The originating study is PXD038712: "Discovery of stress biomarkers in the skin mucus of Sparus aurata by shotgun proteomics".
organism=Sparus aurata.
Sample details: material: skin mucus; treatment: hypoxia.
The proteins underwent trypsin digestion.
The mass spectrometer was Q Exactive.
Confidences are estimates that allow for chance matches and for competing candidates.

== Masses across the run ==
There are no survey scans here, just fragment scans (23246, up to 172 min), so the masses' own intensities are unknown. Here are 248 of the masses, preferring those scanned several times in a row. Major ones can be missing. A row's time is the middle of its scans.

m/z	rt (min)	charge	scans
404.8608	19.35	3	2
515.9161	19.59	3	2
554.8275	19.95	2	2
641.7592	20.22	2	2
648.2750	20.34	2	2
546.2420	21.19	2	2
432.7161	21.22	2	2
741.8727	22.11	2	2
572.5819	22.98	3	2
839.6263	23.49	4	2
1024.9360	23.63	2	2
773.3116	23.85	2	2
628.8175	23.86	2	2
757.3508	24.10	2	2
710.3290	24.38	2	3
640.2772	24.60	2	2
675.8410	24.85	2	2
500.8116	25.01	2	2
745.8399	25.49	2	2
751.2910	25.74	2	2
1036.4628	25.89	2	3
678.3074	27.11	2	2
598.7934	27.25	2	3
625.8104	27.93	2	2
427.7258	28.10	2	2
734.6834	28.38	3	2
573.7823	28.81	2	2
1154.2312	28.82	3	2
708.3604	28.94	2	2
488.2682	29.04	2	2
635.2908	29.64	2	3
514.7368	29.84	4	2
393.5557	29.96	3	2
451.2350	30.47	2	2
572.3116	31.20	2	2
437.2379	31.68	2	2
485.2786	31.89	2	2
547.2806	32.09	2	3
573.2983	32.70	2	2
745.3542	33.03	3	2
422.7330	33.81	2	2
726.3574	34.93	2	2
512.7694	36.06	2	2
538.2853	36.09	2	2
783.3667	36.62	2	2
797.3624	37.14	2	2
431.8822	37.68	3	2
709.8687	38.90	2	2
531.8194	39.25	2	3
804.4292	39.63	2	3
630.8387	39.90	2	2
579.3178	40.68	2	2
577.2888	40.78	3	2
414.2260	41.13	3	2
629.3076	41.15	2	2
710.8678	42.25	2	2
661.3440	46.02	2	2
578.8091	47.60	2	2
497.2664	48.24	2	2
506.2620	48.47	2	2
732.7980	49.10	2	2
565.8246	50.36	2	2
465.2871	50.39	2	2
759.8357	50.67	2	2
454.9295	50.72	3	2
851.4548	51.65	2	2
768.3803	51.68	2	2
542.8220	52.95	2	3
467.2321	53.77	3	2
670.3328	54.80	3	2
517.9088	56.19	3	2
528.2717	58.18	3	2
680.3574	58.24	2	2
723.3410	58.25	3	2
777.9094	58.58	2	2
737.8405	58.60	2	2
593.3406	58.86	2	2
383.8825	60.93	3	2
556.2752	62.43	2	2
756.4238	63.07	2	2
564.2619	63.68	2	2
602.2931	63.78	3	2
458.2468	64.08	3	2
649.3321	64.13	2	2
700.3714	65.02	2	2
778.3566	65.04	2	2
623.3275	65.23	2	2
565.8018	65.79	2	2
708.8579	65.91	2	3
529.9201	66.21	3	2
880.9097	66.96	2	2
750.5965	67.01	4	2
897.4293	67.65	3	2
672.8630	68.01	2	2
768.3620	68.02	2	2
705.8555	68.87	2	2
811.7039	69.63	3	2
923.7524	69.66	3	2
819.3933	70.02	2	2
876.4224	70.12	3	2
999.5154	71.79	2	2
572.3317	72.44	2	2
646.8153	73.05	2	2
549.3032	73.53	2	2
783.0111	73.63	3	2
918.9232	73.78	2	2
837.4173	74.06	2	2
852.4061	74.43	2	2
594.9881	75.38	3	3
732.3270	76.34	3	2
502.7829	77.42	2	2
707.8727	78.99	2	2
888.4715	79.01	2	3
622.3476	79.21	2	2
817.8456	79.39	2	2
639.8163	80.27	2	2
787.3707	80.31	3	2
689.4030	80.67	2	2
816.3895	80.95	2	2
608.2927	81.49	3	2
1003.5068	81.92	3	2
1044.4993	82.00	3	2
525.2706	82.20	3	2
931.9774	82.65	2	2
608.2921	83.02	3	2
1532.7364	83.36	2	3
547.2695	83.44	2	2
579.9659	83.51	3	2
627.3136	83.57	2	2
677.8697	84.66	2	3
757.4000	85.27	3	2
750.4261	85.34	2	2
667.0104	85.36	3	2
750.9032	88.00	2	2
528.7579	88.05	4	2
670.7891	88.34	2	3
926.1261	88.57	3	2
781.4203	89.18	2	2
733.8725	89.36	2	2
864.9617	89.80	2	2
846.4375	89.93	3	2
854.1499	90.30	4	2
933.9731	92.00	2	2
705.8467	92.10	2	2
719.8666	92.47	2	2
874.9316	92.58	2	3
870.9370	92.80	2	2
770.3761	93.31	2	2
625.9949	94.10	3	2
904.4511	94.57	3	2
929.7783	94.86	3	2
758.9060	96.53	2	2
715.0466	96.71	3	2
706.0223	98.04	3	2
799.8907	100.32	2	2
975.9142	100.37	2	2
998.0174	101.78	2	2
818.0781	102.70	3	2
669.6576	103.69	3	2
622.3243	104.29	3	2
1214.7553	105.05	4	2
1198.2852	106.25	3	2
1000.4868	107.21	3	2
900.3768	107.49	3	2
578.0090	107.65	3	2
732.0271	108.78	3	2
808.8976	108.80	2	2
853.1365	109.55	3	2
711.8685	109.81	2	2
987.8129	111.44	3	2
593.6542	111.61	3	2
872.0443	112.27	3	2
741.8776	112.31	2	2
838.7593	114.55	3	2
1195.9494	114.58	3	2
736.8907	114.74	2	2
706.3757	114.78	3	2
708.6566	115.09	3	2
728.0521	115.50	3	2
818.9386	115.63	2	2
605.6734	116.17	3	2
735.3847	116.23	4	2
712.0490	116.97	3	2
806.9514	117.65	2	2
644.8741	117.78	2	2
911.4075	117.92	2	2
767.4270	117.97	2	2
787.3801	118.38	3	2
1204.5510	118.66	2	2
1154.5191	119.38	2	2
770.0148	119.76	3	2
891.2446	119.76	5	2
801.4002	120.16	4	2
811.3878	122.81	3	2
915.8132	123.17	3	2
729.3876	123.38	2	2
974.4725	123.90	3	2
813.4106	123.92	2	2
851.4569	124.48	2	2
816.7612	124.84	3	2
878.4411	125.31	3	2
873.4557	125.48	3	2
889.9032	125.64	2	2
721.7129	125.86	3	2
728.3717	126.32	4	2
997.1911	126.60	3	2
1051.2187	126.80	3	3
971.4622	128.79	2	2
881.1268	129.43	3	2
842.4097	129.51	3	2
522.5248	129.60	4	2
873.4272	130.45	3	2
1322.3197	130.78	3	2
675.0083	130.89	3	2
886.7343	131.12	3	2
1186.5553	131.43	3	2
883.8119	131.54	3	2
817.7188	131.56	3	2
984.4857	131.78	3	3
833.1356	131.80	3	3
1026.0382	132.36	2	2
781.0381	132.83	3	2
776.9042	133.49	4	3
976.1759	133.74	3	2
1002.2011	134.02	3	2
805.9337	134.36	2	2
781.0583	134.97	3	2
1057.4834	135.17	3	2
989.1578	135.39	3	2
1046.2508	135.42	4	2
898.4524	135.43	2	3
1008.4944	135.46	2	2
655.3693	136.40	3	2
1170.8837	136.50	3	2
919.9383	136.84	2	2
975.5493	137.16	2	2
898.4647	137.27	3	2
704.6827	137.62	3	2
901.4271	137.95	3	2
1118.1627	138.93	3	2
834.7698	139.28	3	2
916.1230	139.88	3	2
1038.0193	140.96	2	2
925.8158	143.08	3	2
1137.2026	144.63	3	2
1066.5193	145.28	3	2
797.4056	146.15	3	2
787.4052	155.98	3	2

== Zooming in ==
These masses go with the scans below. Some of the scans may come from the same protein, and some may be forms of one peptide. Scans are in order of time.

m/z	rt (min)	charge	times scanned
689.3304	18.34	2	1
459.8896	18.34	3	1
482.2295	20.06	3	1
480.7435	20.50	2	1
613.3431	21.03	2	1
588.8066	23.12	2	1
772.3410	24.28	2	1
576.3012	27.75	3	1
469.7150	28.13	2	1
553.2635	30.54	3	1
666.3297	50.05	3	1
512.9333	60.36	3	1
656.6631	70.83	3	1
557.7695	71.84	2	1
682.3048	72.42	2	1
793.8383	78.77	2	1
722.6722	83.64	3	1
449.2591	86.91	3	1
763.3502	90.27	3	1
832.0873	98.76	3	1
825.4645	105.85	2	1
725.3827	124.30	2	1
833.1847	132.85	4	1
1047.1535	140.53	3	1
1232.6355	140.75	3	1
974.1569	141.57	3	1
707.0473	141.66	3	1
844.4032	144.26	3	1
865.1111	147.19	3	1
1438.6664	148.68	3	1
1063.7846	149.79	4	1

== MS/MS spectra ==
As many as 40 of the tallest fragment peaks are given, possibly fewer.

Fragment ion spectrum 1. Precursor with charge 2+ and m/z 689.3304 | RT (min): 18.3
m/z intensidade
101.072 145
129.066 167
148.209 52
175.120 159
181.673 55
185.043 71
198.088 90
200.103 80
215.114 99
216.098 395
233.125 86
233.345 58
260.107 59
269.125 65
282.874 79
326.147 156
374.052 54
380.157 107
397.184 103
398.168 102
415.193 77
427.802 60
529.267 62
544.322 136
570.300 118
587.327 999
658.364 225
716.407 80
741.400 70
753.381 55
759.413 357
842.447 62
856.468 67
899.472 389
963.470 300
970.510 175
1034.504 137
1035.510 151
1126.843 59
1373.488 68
Peak annotations: 101.072 a2, 129.066 b2, 175.120 y1, 198.088 b3-H2O, 200.103 internal QA, 216.098 b3, 326.147 b4-H2O, 397.184 b5-H2O, 398.168 b5-NH3, 415.193 b5, 570.300 y5-NH3, 587.327 y5, 658.364 y6, 741.400 y7-H2O, 759.413 y7, 842.447 y8-CH4SO, 899.472 y9-CH4SO, 963.470 y9, 970.510 y10-CH4SO, 1034.504 y10, 1035.510 y10 M+1
Assignment: GASQAGM(+15.99)TAPGTR(+0.98)R [0.90]
Protein: Calponin (cnn2, A0A671UK19)

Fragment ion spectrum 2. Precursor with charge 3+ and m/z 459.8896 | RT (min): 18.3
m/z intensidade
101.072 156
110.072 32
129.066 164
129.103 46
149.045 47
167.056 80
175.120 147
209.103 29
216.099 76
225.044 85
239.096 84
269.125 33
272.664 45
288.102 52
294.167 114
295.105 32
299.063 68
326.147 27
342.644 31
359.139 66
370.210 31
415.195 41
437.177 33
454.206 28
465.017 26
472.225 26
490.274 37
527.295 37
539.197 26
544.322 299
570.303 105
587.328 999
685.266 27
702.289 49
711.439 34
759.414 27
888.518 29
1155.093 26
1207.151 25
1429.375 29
Same neutral mass as scan 1, in a different charge state and at about the same time. Recurring here: scan 1's b2, b3, b5, y1, y5 and y7.
Peak annotations: 101.072 a2, 129.066 b2, 175.120 y1, 216.099 b3, 294.167 y5(2+), 326.147 b4-H2O, 415.195 b5, 490.274 y4, 570.303 y5-NH3, 587.328 y5, 702.289 b8-H2O, 759.414 y7
Assignment: GASQAGM(+15.99)TAPGTR(+0.98)R [0.90]
Protein: Calponin (cnn2, A0A671UK19)

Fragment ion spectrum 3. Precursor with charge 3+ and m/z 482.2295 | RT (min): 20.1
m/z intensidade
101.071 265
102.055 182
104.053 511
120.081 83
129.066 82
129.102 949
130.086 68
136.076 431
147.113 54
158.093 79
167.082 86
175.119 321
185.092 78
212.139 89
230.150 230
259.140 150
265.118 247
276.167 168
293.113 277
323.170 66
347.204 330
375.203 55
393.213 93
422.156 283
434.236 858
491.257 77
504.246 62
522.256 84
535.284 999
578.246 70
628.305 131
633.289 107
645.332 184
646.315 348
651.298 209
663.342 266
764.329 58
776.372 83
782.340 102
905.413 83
Peak annotations: 101.071 Imm-Q, 102.055 Imm-E, 104.053 Imm-M, 136.076 Imm-Y, 158.093 y1-NH3, 175.119 y1, 212.139 b2-H2O, 230.150 b2, 259.140 y2-NH3, 265.118 internal YE-CO, 276.167 y2, 293.113 internal YE, 323.170 y6-H2O(2+), 347.204 y3, 375.203 b3-H2O, 393.213 b3, 422.156 internal YEE, 434.236 y4, 504.246 b4-H2O, 522.256 b4, 535.284 y5, 633.289 b5-H2O, 645.332 y6-H2O, 646.315 y6-NH3, 651.298 b5, 663.342 y6, 764.329 b6-H2O, 776.372 y7-H2O, 782.340 b6, 905.413 y8-H2O
Assignment: TKYEEMQTSATR [0.99]
Protein: Cytoskeletal type II keratin 8 (A0A1S6JYS2)

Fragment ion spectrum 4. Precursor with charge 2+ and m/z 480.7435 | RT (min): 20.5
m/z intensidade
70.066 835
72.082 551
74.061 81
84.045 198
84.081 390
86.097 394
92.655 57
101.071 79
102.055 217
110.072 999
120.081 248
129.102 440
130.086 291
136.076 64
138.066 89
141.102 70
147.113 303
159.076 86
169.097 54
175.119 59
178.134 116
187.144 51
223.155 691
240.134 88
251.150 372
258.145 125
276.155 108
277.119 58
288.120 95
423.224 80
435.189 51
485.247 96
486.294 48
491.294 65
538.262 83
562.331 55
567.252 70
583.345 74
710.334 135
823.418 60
Peak annotations: 74.061 Imm-T, 84.045 Imm-E-H2O, 84.081 Imm-K-NH3, 86.097 Imm-L/I, 102.055 Imm-E, 110.072 Imm-H, 120.081 Imm-F, 129.102 y1-H2O, 130.086 y1-NH3, 147.113 y1, 159.076 internal TG, 223.155 a2, 251.150 b2, 258.145 y2-H2O, 276.155 y2, 277.119 internal EF, 288.120 internal TGE, 423.224 y3, 435.189 internal TGEF, 538.262 b5, 710.334 y6, 823.418 y7
Assignment: HITGEFEK [0.99]
Protein: GTP-binding nuclear protein Ran (RAN, A0A671V8D0)

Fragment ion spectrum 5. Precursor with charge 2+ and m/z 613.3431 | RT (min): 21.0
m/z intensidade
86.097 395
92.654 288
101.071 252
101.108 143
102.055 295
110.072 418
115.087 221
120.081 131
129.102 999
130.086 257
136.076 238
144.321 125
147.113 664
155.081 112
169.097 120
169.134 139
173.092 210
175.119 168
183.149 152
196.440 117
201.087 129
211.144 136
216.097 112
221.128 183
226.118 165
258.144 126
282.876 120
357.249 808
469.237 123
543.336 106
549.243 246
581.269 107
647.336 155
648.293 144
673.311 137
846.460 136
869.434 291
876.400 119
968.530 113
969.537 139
Peak annotations: 86.097 Imm-L/I, 101.071 Imm-Q, 101.108 a1, 102.055 Imm-E, 129.102 y1-H2O, 130.086 y1-NH3, 147.113 y1, 258.144 b2, 357.249 y3, 673.311 b6, 869.434 b8, 968.530 y9
Assignment: KEESQAPVPLK [0.90]
Protein: SERPINE1 mRNA binding protein 1b (serbp1b, A0A671UR89)

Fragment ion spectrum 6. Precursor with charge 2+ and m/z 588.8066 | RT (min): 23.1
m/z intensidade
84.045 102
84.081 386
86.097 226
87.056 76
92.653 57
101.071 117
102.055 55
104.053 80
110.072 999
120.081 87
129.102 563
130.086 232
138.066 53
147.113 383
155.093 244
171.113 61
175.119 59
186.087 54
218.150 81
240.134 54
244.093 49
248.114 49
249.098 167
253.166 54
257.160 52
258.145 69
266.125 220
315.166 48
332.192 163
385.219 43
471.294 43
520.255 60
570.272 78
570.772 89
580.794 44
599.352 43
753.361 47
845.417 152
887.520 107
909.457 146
Peak annotations: 84.081 Imm-K-NH3, 86.097 Imm-L/I, 87.056 Imm-N, 104.053 Imm-M, 129.102 y1-H2O, 130.086 y1-NH3, 147.113 y1, 218.150 y2, 253.166 b2-NH3, 315.166 y3-NH3, 332.192 y3, 385.219 b3, 599.352 b5, 845.417 b7
Assignment: IRDITMDNAK [0.99]
Protein: Keratin, type I cytoskeletal 18-like (LOC115577206, A0A671WW90) (or a close relative)

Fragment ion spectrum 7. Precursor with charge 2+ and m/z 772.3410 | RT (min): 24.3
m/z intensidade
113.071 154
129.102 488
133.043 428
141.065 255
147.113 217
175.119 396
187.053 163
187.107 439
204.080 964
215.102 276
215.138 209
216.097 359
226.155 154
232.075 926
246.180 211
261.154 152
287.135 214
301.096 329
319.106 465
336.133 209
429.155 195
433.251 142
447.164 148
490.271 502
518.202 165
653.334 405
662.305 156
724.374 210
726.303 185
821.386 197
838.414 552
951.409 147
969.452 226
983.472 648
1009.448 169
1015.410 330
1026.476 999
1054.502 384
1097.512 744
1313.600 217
Peak annotations: 133.043 a1, 175.119 y1, 204.080 a2, 216.097 internal SQ, 232.075 b2, 287.135 internal ASQ, 301.096 b3-H2O, 319.106 b3, 429.155 b4-H2O, 433.251 y3, 447.164 b4, 490.271 y4, 518.202 b5, 653.334 y5, 724.374 y6, 821.386 y7-NH3, 838.414 y7, 969.452 y8, 1009.448 y9-NH3, 1026.476 y9, 1097.512 y10
Assignment: C(+57.02)ASQAGMNAYGTR(+0.98)R [0.90]
Protein: Calponin (cnn2, A0A671UK19)

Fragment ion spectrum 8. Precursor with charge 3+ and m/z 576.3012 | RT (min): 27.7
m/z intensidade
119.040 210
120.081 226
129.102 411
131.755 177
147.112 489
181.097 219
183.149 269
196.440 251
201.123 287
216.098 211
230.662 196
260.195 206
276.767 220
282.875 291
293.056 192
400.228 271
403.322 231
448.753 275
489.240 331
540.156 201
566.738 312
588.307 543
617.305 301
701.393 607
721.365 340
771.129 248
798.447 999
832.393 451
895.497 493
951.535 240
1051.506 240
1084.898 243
Peak annotations: 489.240 y4, 588.307 y5, 617.305 b6, 701.393 y6, 798.447 y7, 832.393 b8, 895.497 y8
Assignment: KGTVAC(+57.02)SQPPLVENAR [0.90]
Protein: Versican core protein (A0A671YAQ8)

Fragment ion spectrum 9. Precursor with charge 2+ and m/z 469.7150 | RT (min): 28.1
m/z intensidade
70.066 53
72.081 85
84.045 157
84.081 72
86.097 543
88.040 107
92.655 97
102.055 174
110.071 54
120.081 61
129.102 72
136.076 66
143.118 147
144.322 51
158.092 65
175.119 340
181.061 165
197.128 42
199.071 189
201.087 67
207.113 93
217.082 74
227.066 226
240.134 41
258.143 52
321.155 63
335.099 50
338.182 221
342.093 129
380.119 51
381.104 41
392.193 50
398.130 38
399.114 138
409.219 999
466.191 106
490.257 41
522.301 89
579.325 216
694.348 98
Peak annotations: 84.045 Imm-E-H2O, 86.097 Imm-L/I, 88.040 Imm-D, 102.055 a1, 136.076 Imm-Y, 158.092 y1-NH3, 175.119 y1, 217.082 a2, 227.066 b2-H2O, 321.155 y2-NH3, 338.182 y2, 342.093 b3-H2O, 392.193 y3-NH3, 399.114 b4-H2O, 409.219 y3, 522.301 y4, 579.325 y5, 694.348 y6
Assignment: EDDGIAYR [0.99]
Protein: Peroxiredoxin-1 (prdx2, A0A671XQC7)

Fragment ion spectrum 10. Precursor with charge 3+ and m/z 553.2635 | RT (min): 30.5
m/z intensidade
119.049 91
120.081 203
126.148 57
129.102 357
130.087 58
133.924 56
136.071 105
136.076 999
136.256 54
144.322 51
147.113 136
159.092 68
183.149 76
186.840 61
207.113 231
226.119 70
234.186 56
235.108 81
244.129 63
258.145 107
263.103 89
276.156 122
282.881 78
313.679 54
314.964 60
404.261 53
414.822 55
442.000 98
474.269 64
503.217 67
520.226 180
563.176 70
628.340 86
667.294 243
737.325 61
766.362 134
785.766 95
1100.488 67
Peak annotations: 120.081 Imm-F, 129.102 y1-H2O, 130.087 y1-NH3, 136.076 Imm-Y, 147.113 y1, 207.113 a2, 235.108 b2, 244.129 internal DK, 258.145 y2-H2O, 263.103 internal FD, 276.156 y2, 520.226 y4, 667.294 y5, 766.362 y6
Assignment: YADKQ(+0.98)ERVFDEEK [0.50]; YADKQERVFDEEK picked at isotope +1 [0.40]
The 1 Da shift has two readings: isotope or deamidation.
Protein: Calponin (cnn2, A0A671UK19)

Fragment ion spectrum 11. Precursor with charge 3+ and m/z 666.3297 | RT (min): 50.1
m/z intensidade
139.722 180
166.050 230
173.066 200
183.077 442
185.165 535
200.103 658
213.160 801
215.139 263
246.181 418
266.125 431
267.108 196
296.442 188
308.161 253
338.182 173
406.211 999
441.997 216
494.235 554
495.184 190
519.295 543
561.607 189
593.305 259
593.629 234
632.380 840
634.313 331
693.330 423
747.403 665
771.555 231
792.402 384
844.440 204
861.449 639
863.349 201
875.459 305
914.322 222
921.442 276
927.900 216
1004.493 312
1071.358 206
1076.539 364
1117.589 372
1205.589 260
Peak annotations: 183.077 b2-NH3, 200.103 b2, 246.181 y2, 266.125 internal HQ, 267.108 internal EH, 406.211 y3, 494.235 internal QVEH, 519.295 y4, 632.380 y5, 693.330 b6, 747.403 y6, 792.402 b7, 861.449 y7, 921.442 b8, 1076.539 y9, 1205.589 y10
Assignment: AQVEHQVETNNDLLC(+57.02)VK [0.99]
Protein: Keratin, type I cytoskeletal 18-like (LOC115577206, A0A671WW90) (or a close relative)

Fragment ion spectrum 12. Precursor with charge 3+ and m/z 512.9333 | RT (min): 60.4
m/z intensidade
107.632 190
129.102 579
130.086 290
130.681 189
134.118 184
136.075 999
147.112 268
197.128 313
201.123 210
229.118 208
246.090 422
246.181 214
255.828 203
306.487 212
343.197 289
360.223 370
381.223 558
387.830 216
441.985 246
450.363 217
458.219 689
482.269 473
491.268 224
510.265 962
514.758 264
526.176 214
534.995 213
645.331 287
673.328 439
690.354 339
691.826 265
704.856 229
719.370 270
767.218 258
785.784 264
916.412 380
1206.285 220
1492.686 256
Peak annotations: 129.102 y1-H2O, 130.086 y1-NH3, 136.075 Imm-Y, 147.112 y1, 201.123 internal DL-CO, 229.118 internal DL, 246.090 internal MN, 246.181 y2, 343.197 y3-NH3, 360.223 y3, 381.223 b3-NH3, 458.219 b7-H2O(2+), 491.268 y4, 510.265 b4-NH3, 514.758 b8-H2O(2+), 673.328 b5-NH3, 690.354 b5, 704.856 y11(2+), 719.370 y6, 916.412 b7-NH3
Assignment: QIREYQDLMNVK [0.70]; QLREYQDLMNVK [0.30]
These differ only by I and L, which have the same mass.
Protein: Cytoskeletal type II keratin 8 (A0A1S6JYS2)

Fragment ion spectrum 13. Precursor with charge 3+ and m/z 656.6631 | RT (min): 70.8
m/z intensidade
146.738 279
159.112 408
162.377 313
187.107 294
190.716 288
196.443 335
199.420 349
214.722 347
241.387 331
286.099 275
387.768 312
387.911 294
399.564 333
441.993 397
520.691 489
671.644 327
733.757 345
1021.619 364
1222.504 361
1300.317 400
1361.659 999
Peak annotations: 159.112 a2, 187.107 b2, 1361.659 y13
Assignment: VSVPSHPEDVGDASLTMVK [0.60]
Protein: Versican core protein (A0A671YAQ8), if the peptide is right

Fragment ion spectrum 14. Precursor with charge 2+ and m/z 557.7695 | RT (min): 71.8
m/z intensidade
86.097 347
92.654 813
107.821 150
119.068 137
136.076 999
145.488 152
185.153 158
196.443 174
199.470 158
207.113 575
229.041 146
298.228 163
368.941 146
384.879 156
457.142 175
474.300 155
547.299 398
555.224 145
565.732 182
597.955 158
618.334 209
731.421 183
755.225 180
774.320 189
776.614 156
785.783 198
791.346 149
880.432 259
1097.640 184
Peak annotations: 136.076 Imm-Y, 207.113 a2, 547.299 y4, 618.334 y5, 880.432 y7
Assignment: YADFAPQFR [0.90]
Protein: Alpha-L-fucosidase (FUCA1, A0A671U1Y4)

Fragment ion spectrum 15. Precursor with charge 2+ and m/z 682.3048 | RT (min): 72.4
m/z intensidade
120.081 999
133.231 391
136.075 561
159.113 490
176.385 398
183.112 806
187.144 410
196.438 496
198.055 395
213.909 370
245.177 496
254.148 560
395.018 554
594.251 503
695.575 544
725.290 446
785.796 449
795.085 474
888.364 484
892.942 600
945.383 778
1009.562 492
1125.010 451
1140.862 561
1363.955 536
Peak annotations: 120.081 Imm-F, 136.075 Imm-Y, 183.112 b2-H2O, 254.148 b3-H2O, 594.251 y5, 725.290 y6, 888.364 y7, 945.383 y8
Assignment: ISAFGYMEC(+57.02)SAK [0.90]
Protein: a variant or close relative of Ras homolog gene family, member Aa (LOC115584850, A0A671US83)

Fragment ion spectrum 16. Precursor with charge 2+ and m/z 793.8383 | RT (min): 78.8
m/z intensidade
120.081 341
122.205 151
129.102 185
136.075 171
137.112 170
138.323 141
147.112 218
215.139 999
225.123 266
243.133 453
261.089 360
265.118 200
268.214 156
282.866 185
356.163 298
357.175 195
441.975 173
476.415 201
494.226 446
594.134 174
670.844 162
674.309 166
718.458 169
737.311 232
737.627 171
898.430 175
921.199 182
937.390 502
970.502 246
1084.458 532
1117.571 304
Peak annotations: 120.081 Imm-F, 129.102 y1-H2O, 147.112 y1, 215.139 a2, 225.123 b2-H2O, 243.133 b2, 261.089 internal ME, 356.163 b3-H2O, 494.226 y4, 737.311 y6, 937.390 y8, 1084.458 y9
Assignment: ELMEFAENESMEK [0.99]
Protein: Methylthioribose-1-phosphate isomerase (MRI1, A0A671TKU8)

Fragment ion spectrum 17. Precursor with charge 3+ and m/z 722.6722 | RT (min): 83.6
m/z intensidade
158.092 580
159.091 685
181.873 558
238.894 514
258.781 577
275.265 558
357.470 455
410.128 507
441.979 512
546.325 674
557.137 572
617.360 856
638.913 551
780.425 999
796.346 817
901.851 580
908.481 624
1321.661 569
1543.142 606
Peak annotations: 158.092 a2, 159.091 Imm-W, 546.325 y6, 617.360 y7, 780.425 y8, 908.481 y9
Assignment: NAWADNANAC(+57.02)AVQYAGTGALK [0.60]
Protein: SAC1 like phosphatidylinositide phosphatase a (SACM1L, A0A671VH13), if the peptide is right

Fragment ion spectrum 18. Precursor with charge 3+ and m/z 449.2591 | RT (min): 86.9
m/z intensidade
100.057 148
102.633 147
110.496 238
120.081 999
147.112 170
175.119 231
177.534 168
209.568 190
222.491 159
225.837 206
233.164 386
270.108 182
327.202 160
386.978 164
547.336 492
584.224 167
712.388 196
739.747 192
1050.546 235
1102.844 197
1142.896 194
Peak annotations: none made
Assignment: unidentified

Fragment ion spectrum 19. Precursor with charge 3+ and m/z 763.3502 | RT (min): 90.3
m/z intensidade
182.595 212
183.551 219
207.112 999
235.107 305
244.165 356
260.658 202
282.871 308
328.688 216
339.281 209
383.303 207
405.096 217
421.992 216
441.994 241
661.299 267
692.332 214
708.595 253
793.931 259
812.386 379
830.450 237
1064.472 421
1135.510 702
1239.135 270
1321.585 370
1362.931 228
Peak annotations: 207.112 a2, 235.107 b2, 661.299 y11(2+), 812.386 y7, 1064.472 y9, 1135.510 y10, 1321.585 y11
Assignment: SFGTAQEFVWAHDSSQYATR [0.90]
Protein: Coatomer subunit beta' (LOC115572341, A0A671W6E6)

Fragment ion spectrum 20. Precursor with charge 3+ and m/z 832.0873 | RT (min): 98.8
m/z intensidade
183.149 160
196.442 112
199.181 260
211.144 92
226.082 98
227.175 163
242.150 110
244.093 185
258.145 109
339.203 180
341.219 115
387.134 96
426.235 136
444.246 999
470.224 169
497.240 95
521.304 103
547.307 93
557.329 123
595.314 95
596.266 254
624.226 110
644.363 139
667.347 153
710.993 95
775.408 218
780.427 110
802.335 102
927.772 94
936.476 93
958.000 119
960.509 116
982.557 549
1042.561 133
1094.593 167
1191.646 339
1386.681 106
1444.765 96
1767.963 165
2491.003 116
Peak annotations: 258.145 y2-H2O, 339.203 internal IQP, 341.219 internal VIQ, 426.235 y4-H2O, 444.246 y4, 470.224 internal PTGDV, 557.329 y5, 644.363 y6, 802.335 b9, 982.557 y9
Assignment: TSMEGAPGAPTGDVIQPLQSIPAEK [0.60]
Protein: Protein transport protein Sec31A (SEC31A, A0A671WPR0), if the peptide is right

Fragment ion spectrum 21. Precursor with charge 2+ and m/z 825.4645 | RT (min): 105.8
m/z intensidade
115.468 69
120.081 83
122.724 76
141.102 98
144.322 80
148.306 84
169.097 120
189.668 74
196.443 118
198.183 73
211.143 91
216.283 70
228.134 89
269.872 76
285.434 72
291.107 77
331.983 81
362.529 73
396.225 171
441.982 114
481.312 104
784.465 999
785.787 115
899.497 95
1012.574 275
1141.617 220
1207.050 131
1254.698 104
Peak annotations: 141.102 a2, 169.097 b2, 211.143 internal PL, 228.134 internal LN, 396.225 b4, 784.465 y7, 899.497 y8, 1012.574 y9, 1141.617 y10, 1254.698 y11
Assignment: APLNLEIDPTIQAVR [0.90]
Protein: Cytoskeletal type II keratin 8 (A0A1S6JYS2)

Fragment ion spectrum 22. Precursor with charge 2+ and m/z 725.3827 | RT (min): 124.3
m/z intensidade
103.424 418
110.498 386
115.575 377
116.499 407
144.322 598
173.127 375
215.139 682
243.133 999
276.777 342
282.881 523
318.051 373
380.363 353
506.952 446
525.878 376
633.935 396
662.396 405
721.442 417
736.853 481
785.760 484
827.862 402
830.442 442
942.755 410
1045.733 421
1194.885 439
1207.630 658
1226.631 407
Peak annotations: 215.139 a2, 243.133 b2, 662.396 y5, 1207.630 y10
Assignment: LESLTDEINFLR [0.60]
Protein: Cytoskeletal type II keratin 8 (A0A1S6JYS2), if the peptide is right

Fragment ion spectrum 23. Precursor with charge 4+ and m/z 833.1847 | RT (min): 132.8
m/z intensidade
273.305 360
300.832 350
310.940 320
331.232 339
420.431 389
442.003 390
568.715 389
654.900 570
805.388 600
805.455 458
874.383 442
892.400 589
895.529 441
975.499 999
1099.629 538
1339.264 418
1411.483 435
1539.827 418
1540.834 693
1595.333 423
Peak annotations: 331.232 y3, 805.388 y7, 892.400 b8-H2O, 975.499 y9, 1539.827 y15, 1540.834 y15 M+1
Assignment: DSKLDYSTIPTVVFSHPPIGTVGLTEDEAIK [0.60]
Protein: Glutathione reductase (GSR, A0A671XW88), if the peptide is right

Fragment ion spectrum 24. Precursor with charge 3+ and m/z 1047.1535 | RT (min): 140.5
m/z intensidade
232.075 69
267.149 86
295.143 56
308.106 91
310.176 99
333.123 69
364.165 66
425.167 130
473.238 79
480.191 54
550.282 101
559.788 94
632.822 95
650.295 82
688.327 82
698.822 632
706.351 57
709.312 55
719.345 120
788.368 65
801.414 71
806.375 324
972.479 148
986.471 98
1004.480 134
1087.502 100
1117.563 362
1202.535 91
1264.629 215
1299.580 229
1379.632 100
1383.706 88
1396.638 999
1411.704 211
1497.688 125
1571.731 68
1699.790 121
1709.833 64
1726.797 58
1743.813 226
Peak annotations: 232.075 internal C(+57.02)A, 267.149 internal FF-CO, 295.143 internal FF, 308.106 internal FC(+57.02), 310.176 y2, 333.123 internal C(+57.02)AT, 425.167 internal PPDD, 473.238 y3, 480.191 internal FC(+57.02)AT, 550.282 b10-H2O(2+), 632.822 b11(2+), 650.295 y11(2+), 688.327 y5, 698.822 y12(2+), 706.351 b12(2+), 719.345 b6, 788.368 b7-H2O, 801.414 y6, 806.375 b7, 972.479 y8, 986.471 b9-H2O, 1004.480 b9, 1087.502 y9, 1117.563 b10, 1202.535 y10, 1264.629 b11, 1299.580 y11, 1383.706 a12, 1396.638 y12, 1411.704 b12, 1497.688 y13, 1571.731 b13, 1726.797 b15-NH3, 1743.813 b15
Assignment: N(+0.98)GRYNLSPTIFFC(+57.02)ATPPDDGNLSQYYK [0.80]; NGRYN(+0.98)LSPTIFFC(+57.02)ATPPDDGNLSQYYK [0.10]
Same sequence; the site is what is uncertain.
Protein: Sorbitol dehydrogenase (SORD, A0A671VAM2)

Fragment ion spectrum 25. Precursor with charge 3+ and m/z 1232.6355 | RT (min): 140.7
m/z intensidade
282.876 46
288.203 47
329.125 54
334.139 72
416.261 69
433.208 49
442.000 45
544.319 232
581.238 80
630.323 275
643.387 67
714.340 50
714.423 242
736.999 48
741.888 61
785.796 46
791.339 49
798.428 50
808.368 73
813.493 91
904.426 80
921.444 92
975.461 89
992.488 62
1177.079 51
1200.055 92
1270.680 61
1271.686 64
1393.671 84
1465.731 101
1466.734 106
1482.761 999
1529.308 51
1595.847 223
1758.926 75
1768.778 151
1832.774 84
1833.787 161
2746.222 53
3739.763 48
Peak annotations: 288.203 y2, 329.125 b3-H2O, 416.261 y3, 544.319 y4, 581.238 b5, 643.387 y5, 714.423 y6, 741.888 y13(2+), 791.339 b7-NH3, 798.428 y14(2+), 808.368 b7, 813.493 y7, 904.426 b8-NH3, 921.444 b8, 975.461 b9-NH3, 992.488 b9, 1270.680 y11, 1271.686 y11 M+1, 1465.731 y13-NH3, 1466.734 y13-NH3 M+1, 1482.761 y13, 1595.847 y14, 1758.926 y15
Assignment: MSQYANLLASQGSLSTAITYLPDNTNQVAVQQLR [0.90]
Protein: Protein transport protein Sec31A (SEC31A, A0A671WPR0)

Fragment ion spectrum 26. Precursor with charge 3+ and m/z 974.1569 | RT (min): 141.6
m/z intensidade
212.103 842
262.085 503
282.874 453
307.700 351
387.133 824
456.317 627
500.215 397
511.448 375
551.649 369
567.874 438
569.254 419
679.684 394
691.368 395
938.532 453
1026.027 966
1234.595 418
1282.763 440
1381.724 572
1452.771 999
Peak annotations: 387.133 internal PC(+57.02)E, 500.215 internal LPC(+57.02)E, 569.254 internal PNLED, 691.368 y13(2+), 938.532 y8, 1026.027 y19(2+), 1381.724 y13, 1452.771 y14
Assignment: TSPNLEDLPC(+57.02)ELVAGEGSIHEELLGLK [0.60]
Protein: tRNA (uracil(54)-C(5))-methyltransferase (TRMT2A, A0A671YJT8), if the peptide is right

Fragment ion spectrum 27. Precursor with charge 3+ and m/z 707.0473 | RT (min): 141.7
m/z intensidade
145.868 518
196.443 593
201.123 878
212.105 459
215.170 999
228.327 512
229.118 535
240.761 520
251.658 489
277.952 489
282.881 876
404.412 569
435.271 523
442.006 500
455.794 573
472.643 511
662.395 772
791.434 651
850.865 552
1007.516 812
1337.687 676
Peak annotations: 201.123 a2, 229.118 b2, 435.271 y3, 662.395 y5, 791.434 y6, 1007.516 y8
Assignment: VELEAKLESLTDEINFLR [0.90]
Protein: Cytoskeletal type II keratin 8 (A0A1S6JYS2)

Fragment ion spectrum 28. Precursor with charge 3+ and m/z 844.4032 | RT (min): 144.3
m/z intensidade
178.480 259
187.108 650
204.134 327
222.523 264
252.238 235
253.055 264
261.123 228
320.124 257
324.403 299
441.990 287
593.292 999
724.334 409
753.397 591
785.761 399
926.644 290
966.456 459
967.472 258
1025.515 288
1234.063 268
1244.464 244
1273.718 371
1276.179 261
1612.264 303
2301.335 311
Peak annotations: 187.108 y2-NH3, 204.134 y2, 261.123 internal PY, 593.292 y5, 724.334 y6, 753.397 b6, 966.456 y8
Assignment: FPFTFIPEANC(+57.02)QILEMPYEGK [0.90]
Protein: Leukocyte elastase inhibitor (LOC115569725, A0A671Z3M0)

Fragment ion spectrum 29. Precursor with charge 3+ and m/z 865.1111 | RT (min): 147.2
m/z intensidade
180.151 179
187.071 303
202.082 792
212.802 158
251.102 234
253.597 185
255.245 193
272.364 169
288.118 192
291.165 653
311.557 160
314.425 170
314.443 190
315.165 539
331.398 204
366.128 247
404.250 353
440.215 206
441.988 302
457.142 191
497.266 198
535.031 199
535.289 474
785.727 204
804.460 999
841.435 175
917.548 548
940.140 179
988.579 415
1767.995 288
Peak annotations: 187.071 internal DA, 202.082 b2, 288.118 internal TGE, 291.165 y3, 315.165 b3, 404.250 y4, 535.289 y5, 804.460 y8, 917.548 y9, 988.579 y10
Assignment: SNLYQDDAVTGEAAGLALGLVMLGSK [0.90]
Protein: 26S proteasome non-ATPase regulatory subunit 1 (PSMD1, A0A671Z486)

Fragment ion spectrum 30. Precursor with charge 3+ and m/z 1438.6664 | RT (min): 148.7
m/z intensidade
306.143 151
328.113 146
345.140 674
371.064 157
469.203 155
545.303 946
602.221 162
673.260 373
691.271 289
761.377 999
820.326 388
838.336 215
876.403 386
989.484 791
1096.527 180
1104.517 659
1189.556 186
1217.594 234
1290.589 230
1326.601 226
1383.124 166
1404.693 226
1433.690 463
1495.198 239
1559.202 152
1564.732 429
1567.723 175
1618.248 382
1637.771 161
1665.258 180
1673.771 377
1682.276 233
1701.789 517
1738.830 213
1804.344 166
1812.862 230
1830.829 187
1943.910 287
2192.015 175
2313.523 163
Peak annotations: 306.143 internal SAF, 328.113 b3-NH3, 345.140 b3, 545.303 y5, 602.221 b6-H2O, 673.260 b7-H2O, 691.271 b7, 761.377 y7, 820.326 b8-H2O, 838.336 b8, 876.403 y8, 989.484 y9, 1096.527 y19(2+), 1104.517 y10, 1189.556 y21(2+), 1217.594 y11, 1290.589 y23(2+), 1383.124 y25(2+), 1433.690 y13, 1495.198 y27-NH3(2+), 1559.202 y28-NH3(2+), 1564.732 y14, 1567.723 y28(2+), 1618.248 y29(2+), 1673.771 y30-NH3(2+), 1682.276 y30(2+), 1701.789 y15, 1738.830 y31(2+), 1830.829 y16, 1943.910 y17, 2192.015 y19
Assignment: TQDMGSAFIQTQQLNAAMADTFLEHMCLLDIDSEPTTAR [0.99]
Protein: Pyruvate kinase (PKM, A0A671VT28)

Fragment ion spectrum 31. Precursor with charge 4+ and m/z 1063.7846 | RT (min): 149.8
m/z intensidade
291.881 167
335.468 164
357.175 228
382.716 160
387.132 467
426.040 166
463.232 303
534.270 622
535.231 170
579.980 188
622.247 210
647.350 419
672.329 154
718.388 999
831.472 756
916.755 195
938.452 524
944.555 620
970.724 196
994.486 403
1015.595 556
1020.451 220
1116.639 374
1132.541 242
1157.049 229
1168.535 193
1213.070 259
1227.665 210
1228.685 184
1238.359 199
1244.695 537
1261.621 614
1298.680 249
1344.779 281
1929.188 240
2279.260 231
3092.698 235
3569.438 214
Peak annotations: 357.175 b4-H2O, 463.232 y4, 534.270 y5, 647.350 y6, 718.388 y7, 831.472 y8, 944.555 y9, 994.486 b18(2+), 1015.595 y10, 1116.639 y11, 1132.541 b20(2+), 1227.665 y12-NH3, 1244.695 y12
Assignment: ATTTYGLKPHDIFEANDLFENGNMTQVQTALLALANMAK [0.90]
Protein: Calponin (cnn2, A0A671UK19)

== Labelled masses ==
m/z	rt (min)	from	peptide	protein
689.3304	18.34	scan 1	GASQAGM(+15.99)TAPGTR(+0.98)R	cnn2
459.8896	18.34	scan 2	GASQAGM(+15.99)TAPGTR(+0.98)R	cnn2
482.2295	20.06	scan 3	TKYEEMQTSATR	Cytoskeletal type II keratin 8 (A0A1S6JYS2)
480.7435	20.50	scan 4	HITGEFEK	RAN
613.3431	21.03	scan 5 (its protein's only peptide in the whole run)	KEESQAPVPLK	serbp1b (rests on one peptide)
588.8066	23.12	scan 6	IRDITMDNAK	Keratin, type I cytoskeletal 18-like (A0A671WW90) (or a close relative)
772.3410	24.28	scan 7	C(+57.02)ASQAGMNAYGTR(+0.98)R	cnn2
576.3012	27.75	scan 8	KGTVAC(+57.02)SQPPLVENAR	Versican core protein (A0A671YAQ8)
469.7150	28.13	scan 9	EDDGIAYR	prdx2
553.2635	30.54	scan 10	YADKQ(+0.98)ERVFDEEK (uncertain)	cnn2
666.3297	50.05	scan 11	AQVEHQVETNNDLLC(+57.02)VK	Keratin, type I cytoskeletal 18-like (A0A671WW90) (or a close relative)
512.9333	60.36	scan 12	QIREYQDLMNVK (I or L uncertain)	Cytoskeletal type II keratin 8 (A0A1S6JYS2)
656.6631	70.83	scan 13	VSVPSHPEDVGDASLTMVK (uncertain)	Versican core protein (A0A671YAQ8), if the peptide is right
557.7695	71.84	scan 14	YADFAPQFR	FUCA1
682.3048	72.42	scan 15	ISAFGYMEC(+57.02)SAK	a variant or close relative of Ras homolog gene family, member Aa (A0A671US83)
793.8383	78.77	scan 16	ELMEFAENESMEK	MRI1
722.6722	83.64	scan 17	NAWADNANAC(+57.02)AVQYAGTGALK (uncertain)	SACM1L, if the peptide is right
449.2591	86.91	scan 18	unlabelled	-
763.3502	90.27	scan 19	SFGTAQEFVWAHDSSQYATR	Coatomer subunit beta' (A0A671W6E6)
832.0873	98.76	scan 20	TSMEGAPGAPTGDVIQPLQSIPAEK (uncertain)	SEC31A, if the peptide is right
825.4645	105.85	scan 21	APLNLEIDPTIQAVR	Cytoskeletal type II keratin 8 (A0A1S6JYS2)
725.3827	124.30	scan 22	LESLTDEINFLR (uncertain)	Cytoskeletal type II keratin 8 (A0A1S6JYS2), if the peptide is right
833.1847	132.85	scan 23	DSKLDYSTIPTVVFSHPPIGTVGLTEDEAIK (uncertain)	GSR, if the peptide is right
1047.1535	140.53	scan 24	N(+0.98)GRYNLSPTIFFC(+57.02)ATPPDDGNLSQYYK (site uncertain)	SORD
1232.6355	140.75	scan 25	MSQYANLLASQGSLSTAITYLPDNTNQVAVQQLR	SEC31A
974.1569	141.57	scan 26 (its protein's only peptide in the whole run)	TSPNLEDLPC(+57.02)ELVAGEGSIHEELLGLK (uncertain)	TRMT2A, if the peptide is right (rests on one peptide)
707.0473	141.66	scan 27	VELEAKLESLTDEINFLR	Cytoskeletal type II keratin 8 (A0A1S6JYS2)
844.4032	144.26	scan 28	FPFTFIPEANC(+57.02)QILEMPYEGK	Leukocyte elastase inhibitor (A0A671Z3M0)
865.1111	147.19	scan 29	SNLYQDDAVTGEAAGLALGLVMLGSK	PSMD1
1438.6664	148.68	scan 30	TQDMGSAFIQTQQLNAAMADTFLEHMCLLDIDSEPTTAR	PKM
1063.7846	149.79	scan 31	ATTTYGLKPHDIFEANDLFENGNMTQVQTALLALANMAK	cnn2

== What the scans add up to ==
- Scans 1, 2, 7, 10 and 31: 4 peptides of Calponin (cnn2, A0A671UK19). These scans cover residues 91-129, 143-155, 172-185 and 212-225 of its 316 residues.
- Scans 3, 12, 21 and 27: 4 peptides of Cytoskeletal type II keratin 8 (A0A1S6JYS2). These scans cover residues 104-118, 238-255, 314-325 and 400-411 of its 540 residues. Scan 22 may belong here too.
- Scans 6 and 11: 2 peptides of Keratin, type I cytoskeletal 18-like (LOC115577206, A0A671WW90). These scans cover residues 184-193 and 397-413 of its 554 residues.